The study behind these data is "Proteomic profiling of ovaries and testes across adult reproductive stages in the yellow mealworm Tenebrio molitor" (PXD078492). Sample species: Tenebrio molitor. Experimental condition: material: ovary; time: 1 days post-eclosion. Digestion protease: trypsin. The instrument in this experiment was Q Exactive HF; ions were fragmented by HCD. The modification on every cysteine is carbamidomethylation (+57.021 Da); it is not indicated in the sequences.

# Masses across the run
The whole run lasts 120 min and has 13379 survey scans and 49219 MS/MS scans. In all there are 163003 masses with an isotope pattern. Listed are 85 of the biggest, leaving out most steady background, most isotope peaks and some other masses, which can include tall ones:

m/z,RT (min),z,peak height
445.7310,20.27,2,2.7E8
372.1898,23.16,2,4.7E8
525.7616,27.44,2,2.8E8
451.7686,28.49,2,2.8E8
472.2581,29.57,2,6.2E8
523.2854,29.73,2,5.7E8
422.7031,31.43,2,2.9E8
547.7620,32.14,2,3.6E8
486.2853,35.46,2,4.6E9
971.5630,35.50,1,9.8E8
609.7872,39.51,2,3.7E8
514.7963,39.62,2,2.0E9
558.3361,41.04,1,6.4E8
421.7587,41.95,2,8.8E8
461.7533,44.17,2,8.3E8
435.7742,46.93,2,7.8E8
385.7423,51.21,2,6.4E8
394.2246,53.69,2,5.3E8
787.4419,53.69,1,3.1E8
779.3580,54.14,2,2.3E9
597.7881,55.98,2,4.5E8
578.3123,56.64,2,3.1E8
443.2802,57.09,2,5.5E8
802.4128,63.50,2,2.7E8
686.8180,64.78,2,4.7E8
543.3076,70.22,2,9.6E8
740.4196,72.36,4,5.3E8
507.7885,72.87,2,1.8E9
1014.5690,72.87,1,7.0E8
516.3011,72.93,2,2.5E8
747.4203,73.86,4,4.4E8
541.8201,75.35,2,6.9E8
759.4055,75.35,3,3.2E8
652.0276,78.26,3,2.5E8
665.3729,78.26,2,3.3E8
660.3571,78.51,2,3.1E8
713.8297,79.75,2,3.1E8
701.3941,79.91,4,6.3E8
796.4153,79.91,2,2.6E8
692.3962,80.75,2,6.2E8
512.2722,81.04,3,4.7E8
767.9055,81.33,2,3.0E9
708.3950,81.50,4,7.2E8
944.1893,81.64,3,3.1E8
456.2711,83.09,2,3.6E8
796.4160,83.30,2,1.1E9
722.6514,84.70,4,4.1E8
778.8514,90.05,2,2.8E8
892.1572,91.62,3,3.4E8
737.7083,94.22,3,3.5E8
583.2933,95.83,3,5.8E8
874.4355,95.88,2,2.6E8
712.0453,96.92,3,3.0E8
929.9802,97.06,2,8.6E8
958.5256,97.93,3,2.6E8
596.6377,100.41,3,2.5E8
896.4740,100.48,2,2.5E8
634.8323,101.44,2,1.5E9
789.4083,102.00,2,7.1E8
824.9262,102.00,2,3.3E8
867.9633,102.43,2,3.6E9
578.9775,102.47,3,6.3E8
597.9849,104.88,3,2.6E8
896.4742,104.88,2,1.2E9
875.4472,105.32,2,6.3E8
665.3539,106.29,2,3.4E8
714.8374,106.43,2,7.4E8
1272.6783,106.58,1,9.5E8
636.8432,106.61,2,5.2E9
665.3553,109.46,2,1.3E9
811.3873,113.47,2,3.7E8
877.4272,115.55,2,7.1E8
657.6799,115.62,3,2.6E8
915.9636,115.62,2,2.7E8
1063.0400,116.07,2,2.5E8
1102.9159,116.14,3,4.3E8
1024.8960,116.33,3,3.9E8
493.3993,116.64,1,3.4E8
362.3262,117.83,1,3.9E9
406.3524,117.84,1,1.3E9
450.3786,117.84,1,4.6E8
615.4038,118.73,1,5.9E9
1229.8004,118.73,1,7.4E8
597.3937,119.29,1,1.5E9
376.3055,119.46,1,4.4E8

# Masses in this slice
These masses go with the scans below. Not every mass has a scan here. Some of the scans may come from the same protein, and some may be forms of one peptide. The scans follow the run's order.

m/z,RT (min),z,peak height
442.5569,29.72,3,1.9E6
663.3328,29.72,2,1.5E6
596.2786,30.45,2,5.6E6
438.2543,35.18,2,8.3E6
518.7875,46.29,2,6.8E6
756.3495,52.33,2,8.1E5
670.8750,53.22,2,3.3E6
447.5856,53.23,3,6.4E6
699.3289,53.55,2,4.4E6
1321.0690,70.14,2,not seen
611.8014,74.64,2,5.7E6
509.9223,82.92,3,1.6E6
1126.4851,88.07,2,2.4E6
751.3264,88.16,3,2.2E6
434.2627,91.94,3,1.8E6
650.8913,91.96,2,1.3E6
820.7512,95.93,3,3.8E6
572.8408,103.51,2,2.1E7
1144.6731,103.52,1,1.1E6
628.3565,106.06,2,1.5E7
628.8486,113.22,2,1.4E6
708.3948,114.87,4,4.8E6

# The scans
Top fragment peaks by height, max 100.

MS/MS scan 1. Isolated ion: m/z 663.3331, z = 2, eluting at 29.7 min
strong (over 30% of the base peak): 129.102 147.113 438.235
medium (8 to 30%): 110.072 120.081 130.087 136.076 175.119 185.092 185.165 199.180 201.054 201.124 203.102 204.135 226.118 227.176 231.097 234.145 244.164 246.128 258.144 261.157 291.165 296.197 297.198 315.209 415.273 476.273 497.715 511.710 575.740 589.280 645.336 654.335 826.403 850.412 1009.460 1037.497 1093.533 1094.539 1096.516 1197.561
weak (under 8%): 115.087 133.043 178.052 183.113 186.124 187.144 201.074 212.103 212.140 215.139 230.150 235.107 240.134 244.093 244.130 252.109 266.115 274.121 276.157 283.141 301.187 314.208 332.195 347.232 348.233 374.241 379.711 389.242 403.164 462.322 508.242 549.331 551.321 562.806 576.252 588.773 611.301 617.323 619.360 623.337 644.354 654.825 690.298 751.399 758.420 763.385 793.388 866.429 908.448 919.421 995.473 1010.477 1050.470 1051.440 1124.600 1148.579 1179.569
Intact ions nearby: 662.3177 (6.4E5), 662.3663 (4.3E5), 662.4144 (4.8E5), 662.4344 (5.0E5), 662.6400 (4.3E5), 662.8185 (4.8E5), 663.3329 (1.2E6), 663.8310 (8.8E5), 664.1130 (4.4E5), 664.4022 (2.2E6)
Annotation: {"y1 +K": 147.113, "y2 +E": 276.157, "y3 +L": 389.242, "y4 +S": 476.273, "y5 +F": 623.337, "y6 +Q": 751.399, "y7 +D": 866.429, "y8 +E": 995.473, "y9 +T": 1096.516, "y10 +T": 1197.561, "b2 +KT": 230.150, "b10": 1179.569, "y1-H2O": 129.102, "y1-NH3": 130.087, "y2-H2O": 258.144, "b2-H2O": 212.140, "b8-H2O": 919.421, "parent-H2O++": 654.335, "parent-NH3++": 654.825, "Imm-F": 120.081}
Peptide call: KTTEDQFSLEK (0.99)

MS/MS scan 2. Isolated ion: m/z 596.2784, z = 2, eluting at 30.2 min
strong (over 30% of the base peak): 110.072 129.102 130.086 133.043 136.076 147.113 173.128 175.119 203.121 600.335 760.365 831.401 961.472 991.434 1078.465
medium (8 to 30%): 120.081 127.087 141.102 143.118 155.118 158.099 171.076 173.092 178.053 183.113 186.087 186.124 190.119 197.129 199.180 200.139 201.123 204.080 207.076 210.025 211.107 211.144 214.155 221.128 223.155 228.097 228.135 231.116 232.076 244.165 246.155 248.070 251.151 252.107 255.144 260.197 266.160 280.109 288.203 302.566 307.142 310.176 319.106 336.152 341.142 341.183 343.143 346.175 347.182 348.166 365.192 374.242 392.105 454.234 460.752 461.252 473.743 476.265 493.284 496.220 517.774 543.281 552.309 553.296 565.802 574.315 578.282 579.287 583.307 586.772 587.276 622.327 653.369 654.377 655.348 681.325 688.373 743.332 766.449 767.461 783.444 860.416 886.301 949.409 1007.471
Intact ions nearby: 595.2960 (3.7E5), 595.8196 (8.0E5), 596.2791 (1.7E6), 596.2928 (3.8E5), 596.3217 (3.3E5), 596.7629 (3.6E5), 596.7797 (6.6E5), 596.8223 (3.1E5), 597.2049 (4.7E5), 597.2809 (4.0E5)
Annotation: {"y1 +K": 147.113, "y2 +L": 260.197, "y3 +N": 374.242, "y5 +PE": 600.335, "y6 +C": 760.365, "y7 +A": 831.401, "y8 +C": 991.434, "y8++": 496.220, "y9 +S": 1078.465, "b2 +IS": 201.123, "y1-H2O": 129.102, "y1-NH3": 130.086, "y5-NH3": 583.307, "y6-NH3": 743.332, "b2-H2O": 183.113, "b3-H2O": 343.143, "a2": 173.128, "parent-H2O++": 587.276, "int SCA": 319.106, "int CAC": 392.105, "Imm-C(cam)": 133.043}
Peptide call: ISCACPENLK (0.99)

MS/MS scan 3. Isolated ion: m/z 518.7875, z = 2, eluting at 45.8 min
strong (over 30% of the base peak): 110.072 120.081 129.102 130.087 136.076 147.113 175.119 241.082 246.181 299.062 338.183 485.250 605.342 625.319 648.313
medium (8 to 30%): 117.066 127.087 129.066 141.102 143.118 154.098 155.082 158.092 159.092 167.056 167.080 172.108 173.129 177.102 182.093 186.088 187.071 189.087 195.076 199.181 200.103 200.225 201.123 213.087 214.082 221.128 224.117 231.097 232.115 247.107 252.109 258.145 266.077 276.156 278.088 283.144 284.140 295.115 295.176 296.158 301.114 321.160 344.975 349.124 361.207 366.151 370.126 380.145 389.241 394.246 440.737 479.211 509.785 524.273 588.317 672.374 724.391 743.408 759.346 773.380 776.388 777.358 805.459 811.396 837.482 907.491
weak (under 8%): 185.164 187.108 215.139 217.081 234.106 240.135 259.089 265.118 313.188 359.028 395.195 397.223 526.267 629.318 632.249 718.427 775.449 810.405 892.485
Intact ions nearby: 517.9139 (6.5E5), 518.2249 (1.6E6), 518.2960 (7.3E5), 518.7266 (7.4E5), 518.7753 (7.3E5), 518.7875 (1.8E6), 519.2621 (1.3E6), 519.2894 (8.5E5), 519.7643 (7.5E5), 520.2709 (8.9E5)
Annotation: {"y1 +K": 147.113, "y2 +V": 246.181, "y3 +D": 361.207, "y4 +Y": 524.273, "y5 +T": 625.319, "y6 +V": 724.391, "y7 +I": 837.482, "b2 +QA": 200.103, "b3 +I": 313.188, "y1-H2O": 129.102, "y1-NH3": 130.087, "b2-H2O": 182.093, "b3-H2O": 295.176, "b3-NH3": 296.158, "b4-H2O": 394.246, "b7-H2O": 773.380, "a2": 172.108, "parent-H2O++": 509.785, "int TYD": 380.145, "int VTYD": 479.211, "Imm-Y": 136.076}
Peptide call: QAIVTYDVK (0.99)

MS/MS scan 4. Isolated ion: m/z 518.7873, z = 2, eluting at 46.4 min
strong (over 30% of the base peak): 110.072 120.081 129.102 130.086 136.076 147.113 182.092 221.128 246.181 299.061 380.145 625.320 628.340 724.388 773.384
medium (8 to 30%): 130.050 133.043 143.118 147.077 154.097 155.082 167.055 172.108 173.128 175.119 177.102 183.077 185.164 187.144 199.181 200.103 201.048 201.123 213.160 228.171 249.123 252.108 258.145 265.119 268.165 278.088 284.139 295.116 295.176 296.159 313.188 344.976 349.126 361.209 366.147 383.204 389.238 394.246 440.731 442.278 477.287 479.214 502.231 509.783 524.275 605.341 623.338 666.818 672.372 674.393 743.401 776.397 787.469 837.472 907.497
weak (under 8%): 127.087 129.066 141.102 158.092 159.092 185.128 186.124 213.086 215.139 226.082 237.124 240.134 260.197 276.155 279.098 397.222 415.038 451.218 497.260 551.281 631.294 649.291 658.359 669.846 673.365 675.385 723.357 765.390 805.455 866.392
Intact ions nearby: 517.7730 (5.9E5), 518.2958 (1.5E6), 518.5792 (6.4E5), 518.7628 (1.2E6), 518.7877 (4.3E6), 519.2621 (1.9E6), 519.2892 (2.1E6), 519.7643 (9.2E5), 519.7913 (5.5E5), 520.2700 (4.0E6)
The same precursor as scan 3. Recurring here: that scan's b3, y1, y2, y3, y4, y5, y6 and y7.
Annotation: {"y1 +K": 147.113, "y2 +V": 246.181, "y3 +D": 361.209, "y4 +Y": 524.275, "y5 +T": 625.320, "y6 +V": 724.388, "y7 +I": 837.472, "b2 +QA": 200.103, "b3 +I": 313.188, "y1-H2O": 129.102, "y1-NH3": 130.086, "y2-H2O": 228.171, "b2-H2O": 182.092, "b2-NH3": 183.077, "b3-H2O": 295.176, "b3-NH3": 296.159, "b4-H2O": 394.246, "b6-H2O": 658.359, "b7-H2O": 773.384, "a2": 172.108, "parent-H2O++": 509.783, "int TYD": 380.145, "int VTYD": 479.214, "Imm-Y": 136.076}
Peptide call: QAIVTYDVK (0.99)

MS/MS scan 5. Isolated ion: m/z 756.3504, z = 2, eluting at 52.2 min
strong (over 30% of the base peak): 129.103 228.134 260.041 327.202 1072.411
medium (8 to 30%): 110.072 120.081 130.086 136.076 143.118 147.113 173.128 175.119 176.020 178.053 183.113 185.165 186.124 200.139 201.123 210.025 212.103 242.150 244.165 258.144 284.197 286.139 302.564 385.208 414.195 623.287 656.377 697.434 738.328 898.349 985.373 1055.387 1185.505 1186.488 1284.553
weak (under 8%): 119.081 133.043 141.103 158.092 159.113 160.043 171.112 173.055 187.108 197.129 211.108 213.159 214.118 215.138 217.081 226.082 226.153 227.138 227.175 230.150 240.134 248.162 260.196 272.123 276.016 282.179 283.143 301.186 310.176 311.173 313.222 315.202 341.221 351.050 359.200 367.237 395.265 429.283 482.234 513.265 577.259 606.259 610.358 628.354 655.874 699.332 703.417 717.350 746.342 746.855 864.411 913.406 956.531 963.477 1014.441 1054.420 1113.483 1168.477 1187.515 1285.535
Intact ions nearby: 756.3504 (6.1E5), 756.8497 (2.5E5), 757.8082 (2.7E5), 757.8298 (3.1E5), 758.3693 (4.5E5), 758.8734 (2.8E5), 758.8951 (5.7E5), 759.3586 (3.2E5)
Annotation: {"y5": 623.287, "y6 +D": 738.328, "y7 +C": 898.349, "y8 +S": 985.373, "y9 +S": 1072.411, "y10 +I": 1185.505, "y11 +V": 1284.553, "b2 +LN": 228.134, "b3 +V": 327.202, "y5-NH3": 606.259, "y9-H2O": 1054.420, "y9-NH3": 1055.387, "y10-NH3": 1168.477, "b2-NH3": 211.108, "b3-NH3": 310.176, "a2": 200.139, "Imm-C(cam)": 133.043, "Imm-Y": 136.076}
Peptide call: LNVISSCDYNGRN (0.99)

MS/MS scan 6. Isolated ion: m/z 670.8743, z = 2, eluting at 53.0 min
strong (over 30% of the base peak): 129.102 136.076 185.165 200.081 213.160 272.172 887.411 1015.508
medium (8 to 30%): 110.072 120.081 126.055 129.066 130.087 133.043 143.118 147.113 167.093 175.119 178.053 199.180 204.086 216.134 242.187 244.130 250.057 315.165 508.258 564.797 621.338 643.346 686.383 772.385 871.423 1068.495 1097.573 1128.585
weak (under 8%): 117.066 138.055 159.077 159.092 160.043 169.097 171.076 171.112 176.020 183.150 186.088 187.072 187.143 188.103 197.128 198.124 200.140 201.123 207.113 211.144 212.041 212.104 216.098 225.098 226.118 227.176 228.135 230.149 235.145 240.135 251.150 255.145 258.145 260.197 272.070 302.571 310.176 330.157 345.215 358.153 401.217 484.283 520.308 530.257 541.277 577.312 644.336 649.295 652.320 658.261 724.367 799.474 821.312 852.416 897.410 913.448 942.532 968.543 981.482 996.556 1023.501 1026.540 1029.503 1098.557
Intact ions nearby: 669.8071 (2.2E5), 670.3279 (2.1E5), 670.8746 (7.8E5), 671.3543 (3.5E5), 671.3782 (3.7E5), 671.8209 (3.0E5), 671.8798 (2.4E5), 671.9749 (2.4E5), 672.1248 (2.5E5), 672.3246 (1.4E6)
Annotation: {"y1 +R": 175.119, "y2 +P": 272.172, "y3 +E": 401.217, "y4 +E": 530.257, "y5 +L": 643.346, "y6 +E": 772.385, "y7 +D": 887.411, "y8 +K": 1015.508, "y8++": 508.258, "y9 +I": 1128.585, "y9++": 564.797, "y10++ +L": 621.338, "b2 +VL": 213.160, "y2-NH3": 255.145, "a2": 185.165}
Peptide call: VLIKDELEEPR (0.99)

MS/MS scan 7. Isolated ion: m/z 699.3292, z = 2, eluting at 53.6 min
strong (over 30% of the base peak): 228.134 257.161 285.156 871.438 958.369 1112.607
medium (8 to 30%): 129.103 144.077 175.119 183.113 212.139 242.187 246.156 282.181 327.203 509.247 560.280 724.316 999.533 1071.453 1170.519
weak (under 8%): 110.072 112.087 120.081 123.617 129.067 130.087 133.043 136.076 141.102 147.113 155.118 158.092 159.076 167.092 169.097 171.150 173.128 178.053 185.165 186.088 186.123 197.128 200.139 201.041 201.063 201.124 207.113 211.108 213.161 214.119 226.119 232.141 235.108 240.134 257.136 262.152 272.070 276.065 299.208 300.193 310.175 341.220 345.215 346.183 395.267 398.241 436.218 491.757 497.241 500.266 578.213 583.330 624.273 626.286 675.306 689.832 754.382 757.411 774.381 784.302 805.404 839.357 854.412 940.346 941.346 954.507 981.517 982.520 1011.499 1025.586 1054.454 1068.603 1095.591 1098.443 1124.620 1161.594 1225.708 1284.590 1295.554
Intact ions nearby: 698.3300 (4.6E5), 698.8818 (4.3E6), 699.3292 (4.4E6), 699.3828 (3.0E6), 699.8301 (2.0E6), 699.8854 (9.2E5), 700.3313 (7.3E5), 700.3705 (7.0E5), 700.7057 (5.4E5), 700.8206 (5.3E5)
Against scan 5, the neutral mass is about 114.04 Da lighter. The peaks in common include that scan's b2 and b3. Moved by the same mass: that scan's y5 to 509.247 (y4 here), y6 to 624.273 (y5 here), y7 to 784.302 (y6 here), y9 to 958.369 (y8 here), y10 to 1071.453 (y9 here).
Annotation: {"y1 +R": 175.119, "y2 +G": 232.141, "y3 +N": 346.183, "y4 +Y": 509.247, "y5 +D": 624.273, "y6 +C": 784.302, "y8 +SS": 958.369, "y9 +I": 1071.453, "y10 +V": 1170.519, "b2 +LN": 228.134, "b3 +V": 327.203, "b7": 774.381, "y1-NH3": 158.092, "y8-NH3": 941.346, "b2-NH3": 211.108, "b3-NH3": 310.175, "a2": 200.139, "a3": 299.208, "int VIS-H2O": 282.181, "int VIS": 300.193, "Imm-R-NH3": 112.087, "Imm-C(cam)": 133.043, "Imm-Y": 136.076}
Peptide call: LNVISSCDYNGR (0.99)

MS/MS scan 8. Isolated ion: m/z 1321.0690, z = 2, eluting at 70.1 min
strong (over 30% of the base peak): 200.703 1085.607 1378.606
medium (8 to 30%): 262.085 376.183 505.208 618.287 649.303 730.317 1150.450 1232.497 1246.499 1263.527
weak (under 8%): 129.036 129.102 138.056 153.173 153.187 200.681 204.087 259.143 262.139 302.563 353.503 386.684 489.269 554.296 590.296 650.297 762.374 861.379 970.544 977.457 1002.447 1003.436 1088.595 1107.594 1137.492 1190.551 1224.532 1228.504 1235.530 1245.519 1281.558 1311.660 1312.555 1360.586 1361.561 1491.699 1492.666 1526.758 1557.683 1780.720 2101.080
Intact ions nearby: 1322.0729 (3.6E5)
Annotation: {"y2 +DK": 262.139, "y3 +N": 376.183, "y4 +I": 489.269, "y5 +C": 649.303, "y6 +I": 762.374, "y8 +SQ": 977.457, "y9 +C": 1137.492, "y10 +S": 1224.532, "y11 +G": 1281.558, "y12 +P": 1378.606, "y13 +I": 1491.699, "y20++": 1190.551, "b2 +TC": 262.085, "b4 +KD": 505.208, "b5 +I": 618.287, "b7 +NE": 861.379, "b9 +CE": 1150.450, "b10 +I": 1263.527, "b11 +P": 1360.586, "y1-H2O": 129.102, "y12-NH3": 1361.561, "y17-H2O++": 1003.436, "b10-H2O": 1245.519, "b10-NH3": 1246.499, "a5": 590.296, "a10": 1235.530, "parent-NH3++": 1312.555}
Peptide call: TCKDINECEIPGSCSQICINDK (0.99)

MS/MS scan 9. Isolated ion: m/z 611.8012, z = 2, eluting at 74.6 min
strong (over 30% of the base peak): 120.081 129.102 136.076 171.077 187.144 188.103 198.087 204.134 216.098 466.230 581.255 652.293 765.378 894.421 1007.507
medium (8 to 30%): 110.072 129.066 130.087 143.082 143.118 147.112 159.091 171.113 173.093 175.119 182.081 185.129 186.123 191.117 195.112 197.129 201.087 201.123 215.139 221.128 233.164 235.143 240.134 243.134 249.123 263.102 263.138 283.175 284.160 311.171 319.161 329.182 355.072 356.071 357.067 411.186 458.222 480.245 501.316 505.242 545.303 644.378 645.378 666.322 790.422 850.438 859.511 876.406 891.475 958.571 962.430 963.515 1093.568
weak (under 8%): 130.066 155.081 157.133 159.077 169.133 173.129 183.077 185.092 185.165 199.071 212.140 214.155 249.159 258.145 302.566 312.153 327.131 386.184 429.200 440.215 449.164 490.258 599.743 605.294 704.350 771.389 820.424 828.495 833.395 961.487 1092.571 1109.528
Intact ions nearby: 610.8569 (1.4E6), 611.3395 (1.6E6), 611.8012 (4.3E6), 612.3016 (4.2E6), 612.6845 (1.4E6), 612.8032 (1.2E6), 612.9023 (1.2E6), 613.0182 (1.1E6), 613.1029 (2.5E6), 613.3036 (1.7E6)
Annotation: {"y1 +K": 147.112, "y2 +G": 204.134, "y3 +D": 319.161, "y4 +F": 466.230, "y5 +D": 581.255, "y6 +A": 652.293, "y7 +L": 765.378, "y8 +E": 894.421, "y9 +I": 1007.507, "b2 +NT": 216.098, "b3 +I": 329.182, "b4 +E": 458.222, "y1-H2O": 129.102, "y1-NH3": 130.087, "y2-H2O": 186.123, "y8-H2O": 876.406, "b2-H2O": 198.087, "b2-NH3": 199.071, "b3-H2O": 311.171, "b3-NH3": 312.153, "b4-H2O": 440.215, "a2": 188.103, "int LA-CO": 157.133, "int LA": 185.129, "int TI-CO": 187.144, "int TI-H2O": 197.129, "int TI": 215.139, "int IE": 243.134, "int DF": 263.102, "int ELAD": 429.200, "int ADFD": 449.164, "Imm-F": 120.081}
Peptide call: NTIELADFDGK (0.99)

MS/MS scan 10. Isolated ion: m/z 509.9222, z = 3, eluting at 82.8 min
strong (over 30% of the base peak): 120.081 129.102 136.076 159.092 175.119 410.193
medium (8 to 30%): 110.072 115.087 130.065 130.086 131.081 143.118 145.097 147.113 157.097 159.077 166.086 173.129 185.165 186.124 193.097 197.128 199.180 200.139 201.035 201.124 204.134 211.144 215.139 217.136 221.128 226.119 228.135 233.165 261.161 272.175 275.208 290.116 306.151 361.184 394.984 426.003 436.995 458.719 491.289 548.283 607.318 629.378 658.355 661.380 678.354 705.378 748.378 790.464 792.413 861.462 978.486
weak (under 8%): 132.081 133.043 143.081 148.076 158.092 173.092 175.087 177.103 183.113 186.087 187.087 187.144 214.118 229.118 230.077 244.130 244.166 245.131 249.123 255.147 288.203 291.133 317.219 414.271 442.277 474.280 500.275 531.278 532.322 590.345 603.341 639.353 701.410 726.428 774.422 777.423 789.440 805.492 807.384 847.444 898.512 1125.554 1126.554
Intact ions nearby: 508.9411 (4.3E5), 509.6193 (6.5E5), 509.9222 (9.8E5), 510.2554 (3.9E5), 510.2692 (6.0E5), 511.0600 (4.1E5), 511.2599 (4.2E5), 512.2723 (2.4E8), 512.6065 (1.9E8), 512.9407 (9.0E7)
Annotation: {"y1 +K": 147.113, "y2 +K": 275.208, "y4 +TD": 491.289, "y5 +V": 590.345, "y6 +D": 705.378, "y7 +S": 792.413, "y8 +W": 978.486, "y9 +F": 1125.554, "b2 +TG": 159.077, "b3 +M": 290.116, "y1-H2O": 129.102, "y1-NH3": 130.086, "a2": 131.081, "Imm-F": 120.081, "Imm-W": 159.092, "y9 M+1": 1126.554}
Peptide call: TGMIFWSDVTDKK (0.99)

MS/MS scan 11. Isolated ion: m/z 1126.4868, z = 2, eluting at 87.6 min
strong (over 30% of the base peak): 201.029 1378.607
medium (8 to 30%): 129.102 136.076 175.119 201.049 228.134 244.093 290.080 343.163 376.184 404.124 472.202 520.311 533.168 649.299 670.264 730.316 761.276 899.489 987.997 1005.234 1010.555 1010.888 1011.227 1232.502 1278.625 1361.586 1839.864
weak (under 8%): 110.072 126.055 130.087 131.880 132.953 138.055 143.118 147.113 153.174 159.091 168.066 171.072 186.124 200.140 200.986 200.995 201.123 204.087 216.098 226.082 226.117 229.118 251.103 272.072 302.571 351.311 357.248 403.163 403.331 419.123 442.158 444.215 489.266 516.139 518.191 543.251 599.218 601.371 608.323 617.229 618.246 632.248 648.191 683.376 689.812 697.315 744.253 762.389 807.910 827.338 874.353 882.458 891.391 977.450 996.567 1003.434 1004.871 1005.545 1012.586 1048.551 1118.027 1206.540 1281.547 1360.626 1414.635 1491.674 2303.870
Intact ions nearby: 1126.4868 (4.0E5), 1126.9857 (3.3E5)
Compared with scan 8, this peptide measures about 389.16 Da lighter. Shared peaks include scan 8's y3, y4, y5, y6, y11, y12 and y13. Moved by the same mass: scan 8's b5 to 229.118 (b2 here), b9 to 761.276 (b6 here), b10 to 874.353 (b7 here).
Annotation: {"y1 +K": 147.113, "y3 +ND": 376.184, "y4 +I": 489.266, "y5 +C": 649.299, "y6 +I": 762.389, "y11": 1281.547, "y12 +P": 1378.607, "y12++": 689.812, "y13 +I": 1491.674, "b2 +DI": 229.118, "b3 +N": 343.163, "b4 +E": 472.202, "b6 +CE": 761.276, "b7 +I": 874.353, "y1-H2O": 129.102, "y1-NH3": 130.087, "y10-H2O": 1206.540, "y12-NH3": 1361.586, "y17-H2O++": 1003.434, "b6-NH3": 744.253, "a2": 201.123, "int CEI": 403.163, "int NEC": 404.124, "int ECE": 419.123, "int NECE": 533.168}
Peptide call: DINECEIPGSCSQICINDK (0.99)

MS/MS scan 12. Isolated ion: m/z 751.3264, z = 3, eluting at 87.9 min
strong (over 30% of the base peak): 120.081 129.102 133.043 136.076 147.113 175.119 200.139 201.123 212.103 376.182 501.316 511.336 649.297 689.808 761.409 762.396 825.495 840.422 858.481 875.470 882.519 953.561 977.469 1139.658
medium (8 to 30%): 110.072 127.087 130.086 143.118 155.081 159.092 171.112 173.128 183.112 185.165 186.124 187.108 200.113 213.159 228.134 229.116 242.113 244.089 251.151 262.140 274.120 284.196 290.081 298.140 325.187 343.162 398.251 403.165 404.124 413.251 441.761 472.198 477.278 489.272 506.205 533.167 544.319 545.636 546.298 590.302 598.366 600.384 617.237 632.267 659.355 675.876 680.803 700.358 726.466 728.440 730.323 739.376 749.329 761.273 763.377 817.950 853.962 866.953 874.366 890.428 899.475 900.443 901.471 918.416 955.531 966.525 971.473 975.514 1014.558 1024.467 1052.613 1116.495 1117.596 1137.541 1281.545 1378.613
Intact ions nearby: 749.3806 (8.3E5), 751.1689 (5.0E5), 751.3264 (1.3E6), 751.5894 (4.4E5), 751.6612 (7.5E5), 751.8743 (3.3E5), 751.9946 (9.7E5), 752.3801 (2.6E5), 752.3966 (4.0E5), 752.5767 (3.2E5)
Same neutral mass as scan 11, in a different charge state and at about the same time. The peaks in common include that scan's y1, y3, y4, y5, y6, y11, y12 and y12++.
Annotation: {"y1 +K": 147.113, "y2 +D": 262.140, "y3 +N": 376.182, "y4 +I": 489.272, "y5 +C": 649.297, "y6 +I": 762.396, "y7 +Q": 890.428, "y8 +S": 977.469, "y11 +GSC": 1281.545, "y12 +P": 1378.613, "y12++": 689.808, "b2 +DI": 229.116, "b3 +N": 343.162, "b4 +E": 472.198, "b6 +CE": 761.273, "b7 +I": 874.366, "y1-H2O": 129.102, "y1-NH3": 130.086, "y5-NH3": 632.267, "y12-H2O++": 680.803, "a2": 201.123, "int PGS": 242.113, "int CEI": 403.165, "int NEC": 404.124, "int NECE": 533.167, "int PGSCSQ": 617.237, "Imm-C(cam)": 133.043}
Peptide call: DINECEIPGSCSQICINDK (0.99)

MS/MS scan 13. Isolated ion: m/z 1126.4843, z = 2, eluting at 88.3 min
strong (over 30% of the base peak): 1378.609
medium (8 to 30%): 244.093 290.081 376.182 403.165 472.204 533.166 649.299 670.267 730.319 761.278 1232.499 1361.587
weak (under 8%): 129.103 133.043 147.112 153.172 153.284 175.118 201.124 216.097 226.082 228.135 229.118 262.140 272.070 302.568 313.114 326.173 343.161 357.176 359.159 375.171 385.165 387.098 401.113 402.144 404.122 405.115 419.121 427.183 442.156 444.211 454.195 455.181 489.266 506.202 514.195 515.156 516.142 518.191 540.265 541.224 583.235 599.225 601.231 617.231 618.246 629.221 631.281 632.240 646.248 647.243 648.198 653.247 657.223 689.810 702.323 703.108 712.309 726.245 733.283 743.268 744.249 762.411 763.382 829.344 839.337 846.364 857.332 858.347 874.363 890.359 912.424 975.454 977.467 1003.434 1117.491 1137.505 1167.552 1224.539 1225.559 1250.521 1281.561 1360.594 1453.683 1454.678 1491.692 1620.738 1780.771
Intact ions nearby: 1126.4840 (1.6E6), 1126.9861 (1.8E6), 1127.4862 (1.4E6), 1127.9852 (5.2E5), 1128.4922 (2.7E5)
The same neutral mass as scan 12, at another charge and at about the same time. Recurring here: scan 12's y2, y3, y4, y5, y8, y11, y12 and y12++.
Annotation: {"y1 +K": 147.112, "y2 +D": 262.140, "y3 +N": 376.182, "y4 +I": 489.266, "y5 +C": 649.299, "y8 +SQI": 977.467, "y9 +C": 1137.505, "y10 +S": 1224.539, "y11 +G": 1281.561, "y12 +P": 1378.609, "y12++": 689.810, "y13 +I": 1491.692, "y14 +E": 1620.738, "y15 +C": 1780.771, "b2 +DI": 229.118, "b3 +N": 343.161, "b4 +E": 472.204, "b5 +C": 632.240, "b6 +E": 761.278, "b7 +I": 874.363, "y1-H2O": 129.103, "y3-NH3": 359.159, "y5-H2O": 631.281, "y12-H2O": 1360.594, "y12-NH3": 1361.587, "y17-H2O++": 1003.434, "b4-H2O": 454.195, "b4-NH3": 455.181, "b6-H2O": 743.268, "b6-NH3": 744.249, "b7-NH3": 857.332, "a2": 201.124, "a4": 444.211, "a6": 733.283, "a7": 846.364, "parent-H2O++": 1117.491, "int SQ": 216.097, "int NE-H2O": 226.082, "int IN": 228.135, "int NE": 244.093, "int EC-H2O": 272.070, "int EC": 290.081, "int INE": 357.176, "int ECE-H2O": 401.113, "int PGSC": 402.144, "int CEI": 403.165, "int NEC": 404.122, "int ECE": 419.121, "int NECE": 533.166, "int PGSCSQ": 617.231, "Imm-C(cam)": 133.043}
Peptide call: DINECEIPGSCSQICINDK (0.99)

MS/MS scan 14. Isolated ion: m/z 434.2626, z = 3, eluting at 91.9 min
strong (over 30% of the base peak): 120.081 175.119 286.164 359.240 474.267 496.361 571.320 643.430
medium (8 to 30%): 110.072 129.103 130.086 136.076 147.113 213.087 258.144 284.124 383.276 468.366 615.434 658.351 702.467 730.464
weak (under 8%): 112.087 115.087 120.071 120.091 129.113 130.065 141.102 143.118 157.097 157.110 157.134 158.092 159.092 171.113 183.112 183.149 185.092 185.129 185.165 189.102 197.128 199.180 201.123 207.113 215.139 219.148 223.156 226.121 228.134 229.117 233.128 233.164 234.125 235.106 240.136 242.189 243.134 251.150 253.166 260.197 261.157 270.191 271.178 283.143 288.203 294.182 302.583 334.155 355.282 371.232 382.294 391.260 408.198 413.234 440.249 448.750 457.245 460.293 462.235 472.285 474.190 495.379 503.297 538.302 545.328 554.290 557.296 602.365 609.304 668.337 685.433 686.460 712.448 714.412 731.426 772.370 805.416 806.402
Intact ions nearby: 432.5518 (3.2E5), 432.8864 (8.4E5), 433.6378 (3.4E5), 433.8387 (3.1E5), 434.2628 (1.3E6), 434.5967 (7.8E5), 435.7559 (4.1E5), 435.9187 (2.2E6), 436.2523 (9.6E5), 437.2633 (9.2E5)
Annotation: {"y1 +R": 175.119, "y2 +L": 288.203, "y3 +A": 359.240, "y4 +D": 474.267, "y5 +P": 571.320, "y5++": 286.164, "y6 +S": 658.351, "y7 +F": 805.416, "b2 +RL": 270.191, "b3 +I": 383.276, "b4 +L": 496.361, "b5 +F": 643.430, "b6 +S": 730.464, "y1-H2O": 157.110, "y1-NH3": 158.092, "y2-NH3": 271.178, "y4-NH3": 457.245, "y5-NH3": 554.290, "b2-NH3": 253.166, "b6-H2O": 712.448, "a1": 129.113, "a3": 355.282, "a4": 468.366, "a5": 615.434, "a6": 702.467, "int SP-CO": 157.097, "int AL-CO": 157.134, "int SP": 185.092, "int AL": 185.129, "int FS-CO": 207.113, "int PD": 213.087, "int FS": 235.106, "int PDA": 284.124, "Imm-R-NH3": 112.087, "Imm-F": 120.081}
Peptide call: RLILFSPDALR (0.99)

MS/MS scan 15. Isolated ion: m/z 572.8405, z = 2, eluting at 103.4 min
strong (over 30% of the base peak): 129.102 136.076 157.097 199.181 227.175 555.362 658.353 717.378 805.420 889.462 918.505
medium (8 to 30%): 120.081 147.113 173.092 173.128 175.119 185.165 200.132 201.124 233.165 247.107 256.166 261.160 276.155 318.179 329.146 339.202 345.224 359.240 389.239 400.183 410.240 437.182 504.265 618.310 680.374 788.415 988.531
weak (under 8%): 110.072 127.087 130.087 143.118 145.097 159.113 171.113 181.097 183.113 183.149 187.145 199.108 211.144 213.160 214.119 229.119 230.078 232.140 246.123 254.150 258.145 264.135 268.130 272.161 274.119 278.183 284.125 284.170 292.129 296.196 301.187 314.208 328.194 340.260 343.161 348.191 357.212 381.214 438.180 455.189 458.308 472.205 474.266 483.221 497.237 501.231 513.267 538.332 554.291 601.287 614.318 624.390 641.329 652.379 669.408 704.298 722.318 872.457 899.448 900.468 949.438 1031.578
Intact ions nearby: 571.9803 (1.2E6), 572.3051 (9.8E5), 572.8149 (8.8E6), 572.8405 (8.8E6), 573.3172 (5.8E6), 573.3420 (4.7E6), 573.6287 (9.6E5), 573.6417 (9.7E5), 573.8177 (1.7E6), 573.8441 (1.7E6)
Compared with scan 14, the neutral mass is about 156.10 Da lighter. The peaks in common include that scan's y1, y3, y4, y6 and y7. Shifted by that mass: scan 14's b3 to 227.175 (b2 here), b4 to 340.260 (b3 here).
Annotation: {"y1 +R": 175.119, "y3 +AL": 359.240, "y4 +D": 474.266, "y6 +SP": 658.353, "y7 +F": 805.420, "y8 +L": 918.505, "b2 +LI": 227.175, "b3 +L": 340.260, "y5-NH3": 554.291, "y6-NH3": 641.329, "a2": 199.181, "int PDA": 284.125, "int LFS": 348.191, "Imm-F": 120.081}
Peptide call: LILFSPDALR (0.99)

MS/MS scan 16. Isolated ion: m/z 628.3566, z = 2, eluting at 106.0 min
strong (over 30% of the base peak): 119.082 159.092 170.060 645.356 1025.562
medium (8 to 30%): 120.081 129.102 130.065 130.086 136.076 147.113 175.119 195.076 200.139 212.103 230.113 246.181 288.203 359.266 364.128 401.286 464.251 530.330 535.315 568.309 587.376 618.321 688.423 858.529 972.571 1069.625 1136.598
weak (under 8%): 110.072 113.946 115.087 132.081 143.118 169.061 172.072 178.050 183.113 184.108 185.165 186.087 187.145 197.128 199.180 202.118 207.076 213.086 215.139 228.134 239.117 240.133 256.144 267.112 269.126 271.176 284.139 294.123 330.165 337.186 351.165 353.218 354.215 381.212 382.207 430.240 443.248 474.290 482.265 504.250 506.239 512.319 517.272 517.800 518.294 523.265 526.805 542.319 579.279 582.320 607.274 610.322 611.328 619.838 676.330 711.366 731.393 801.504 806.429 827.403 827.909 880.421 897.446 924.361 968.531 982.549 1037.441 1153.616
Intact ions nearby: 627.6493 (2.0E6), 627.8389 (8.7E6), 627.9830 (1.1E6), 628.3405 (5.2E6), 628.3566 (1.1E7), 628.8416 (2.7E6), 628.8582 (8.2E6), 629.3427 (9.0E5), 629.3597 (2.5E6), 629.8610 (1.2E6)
Annotation: {"y1 +K": 147.113, "y2 +V": 246.181, "y3 +L": 359.266, "y4 +D": 474.290, "y5 +L": 587.376, "y6 +T": 688.423, "y7 +L": 801.504, "y8 +G": 858.529, "y9 +N": 972.571, "y10 +P": 1069.625, "y10++": 535.315, "b2 +WP": 284.139, "b8": 897.446, "y1-H2O": 129.102, "y1-NH3": 130.086, "y10-NH3++": 526.805, "b8-NH3": 880.421, "a2": 256.144, "parent-NH3++": 619.838, "int PNG": 269.126, "int TLD": 330.165, "int PNGL": 382.207, "int LTLD": 443.248, "Imm-W": 159.092}
Peptide call: WPNGLTLDLVK (0.99)

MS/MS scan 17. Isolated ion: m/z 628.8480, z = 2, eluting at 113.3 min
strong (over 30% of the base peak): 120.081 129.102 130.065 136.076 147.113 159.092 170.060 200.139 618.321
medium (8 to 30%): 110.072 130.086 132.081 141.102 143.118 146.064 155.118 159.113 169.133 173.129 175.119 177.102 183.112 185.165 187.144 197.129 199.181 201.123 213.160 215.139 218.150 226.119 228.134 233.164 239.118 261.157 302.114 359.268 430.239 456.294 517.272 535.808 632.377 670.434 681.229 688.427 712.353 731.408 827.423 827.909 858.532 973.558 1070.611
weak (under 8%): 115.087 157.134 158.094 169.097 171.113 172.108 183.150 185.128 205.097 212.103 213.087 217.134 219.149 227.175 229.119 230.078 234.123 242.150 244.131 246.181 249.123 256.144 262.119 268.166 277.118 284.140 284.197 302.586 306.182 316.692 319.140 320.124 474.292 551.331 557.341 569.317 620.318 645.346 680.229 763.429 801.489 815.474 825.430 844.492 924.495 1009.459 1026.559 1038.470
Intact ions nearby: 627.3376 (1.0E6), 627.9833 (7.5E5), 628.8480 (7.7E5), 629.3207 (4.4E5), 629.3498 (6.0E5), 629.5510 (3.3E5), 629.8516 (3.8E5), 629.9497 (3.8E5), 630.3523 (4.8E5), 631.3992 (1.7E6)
Compared with scan 16, this peptide measures about 0.98 Da heavier. Shared peaks include that scan's b2, y1, y2, y3, y4, y6 and y8. Shifted by that mass, divided by the ion's charge: that scan's y9 to 973.558, y10 to 1070.611, y10++ to 535.808.
Annotation: {"y1 +K": 147.113, "y2 +V": 246.181, "y3 +L": 359.268, "y4 +D": 474.292, "y6 +TL": 688.427, "y8 +GL": 858.532, "y9 +N[Deamidated]": 973.558, "y10 +P": 1070.611, "y10++": 535.808, "b2 +WP": 284.140, "y1-H2O": 129.102, "y1-NH3": 130.086, "a2": 256.144, "Imm-W": 159.092}
Peptide call: WPN[Deamidated]GLTLDLVK (0.99)

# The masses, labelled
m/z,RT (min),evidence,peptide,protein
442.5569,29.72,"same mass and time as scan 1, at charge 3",KTTEDQFSLEK,PH domain-containing protein (A0A8J6HR49)
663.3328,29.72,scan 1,KTTEDQFSLEK,PH domain-containing protein (A0A8J6HR49)
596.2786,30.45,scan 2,ISCACPENLK,PH domain-containing protein (A0A8J6HR49)
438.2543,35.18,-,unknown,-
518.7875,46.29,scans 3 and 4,QAIVTYDVK,PH domain-containing protein (A0A8J6HR49)
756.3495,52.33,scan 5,LNVISSCDYNGRN,PH domain-containing protein (A0A8J6HR49)
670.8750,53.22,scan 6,VLIKDELEEPR,PH domain-containing protein (A0A8J6HR49)
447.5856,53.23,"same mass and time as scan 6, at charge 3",VLIKDELEEPR,PH domain-containing protein (A0A8J6HR49)
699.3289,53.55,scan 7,LNVISSCDYNGR,PH domain-containing protein (A0A8J6HR49)
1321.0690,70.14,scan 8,TCKDINECEIPGSCSQICINDK,PH domain-containing protein (A0A8J6HR49)
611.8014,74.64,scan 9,NTIELADFDGK,PH domain-containing protein (A0A8J6HR49)
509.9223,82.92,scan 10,TGMIFWSDVTDKK,PH domain-containing protein (A0A8J6HR49)
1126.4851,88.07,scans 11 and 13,DINECEIPGSCSQICINDK,PH domain-containing protein (A0A8J6HR49)
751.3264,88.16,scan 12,DINECEIPGSCSQICINDK,PH domain-containing protein (A0A8J6HR49)
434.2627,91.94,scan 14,RLILFSPDALR,PH domain-containing protein (A0A8J6HR49)
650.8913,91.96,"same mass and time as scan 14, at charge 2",RLILFSPDALR,PH domain-containing protein (A0A8J6HR49)
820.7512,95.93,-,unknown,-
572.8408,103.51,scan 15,LILFSPDALR,PH domain-containing protein (A0A8J6HR49)
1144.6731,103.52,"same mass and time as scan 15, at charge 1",LILFSPDALR,PH domain-containing protein (A0A8J6HR49)
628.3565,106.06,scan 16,WPNGLTLDLVK,PH domain-containing protein (A0A8J6HR49)
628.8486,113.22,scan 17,WPN[Deamidated]GLTLDLVK,PH domain-containing protein (A0A8J6HR49)
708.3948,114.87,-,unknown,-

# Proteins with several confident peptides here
- Scans 1, 2, 3, 4, 5, 6, 7, 8, 9, 10, 11, 12, 13, 14, 15, 16 and 17: 13 peptides of PH domain-containing protein (GEV33_004640, A0A8J6HR49). These scans cover residues 351-372, 439-451, 494-504, 508-518, 551-570, 580-592, 594-604, 691-700 and 775-785 of its 995 residues.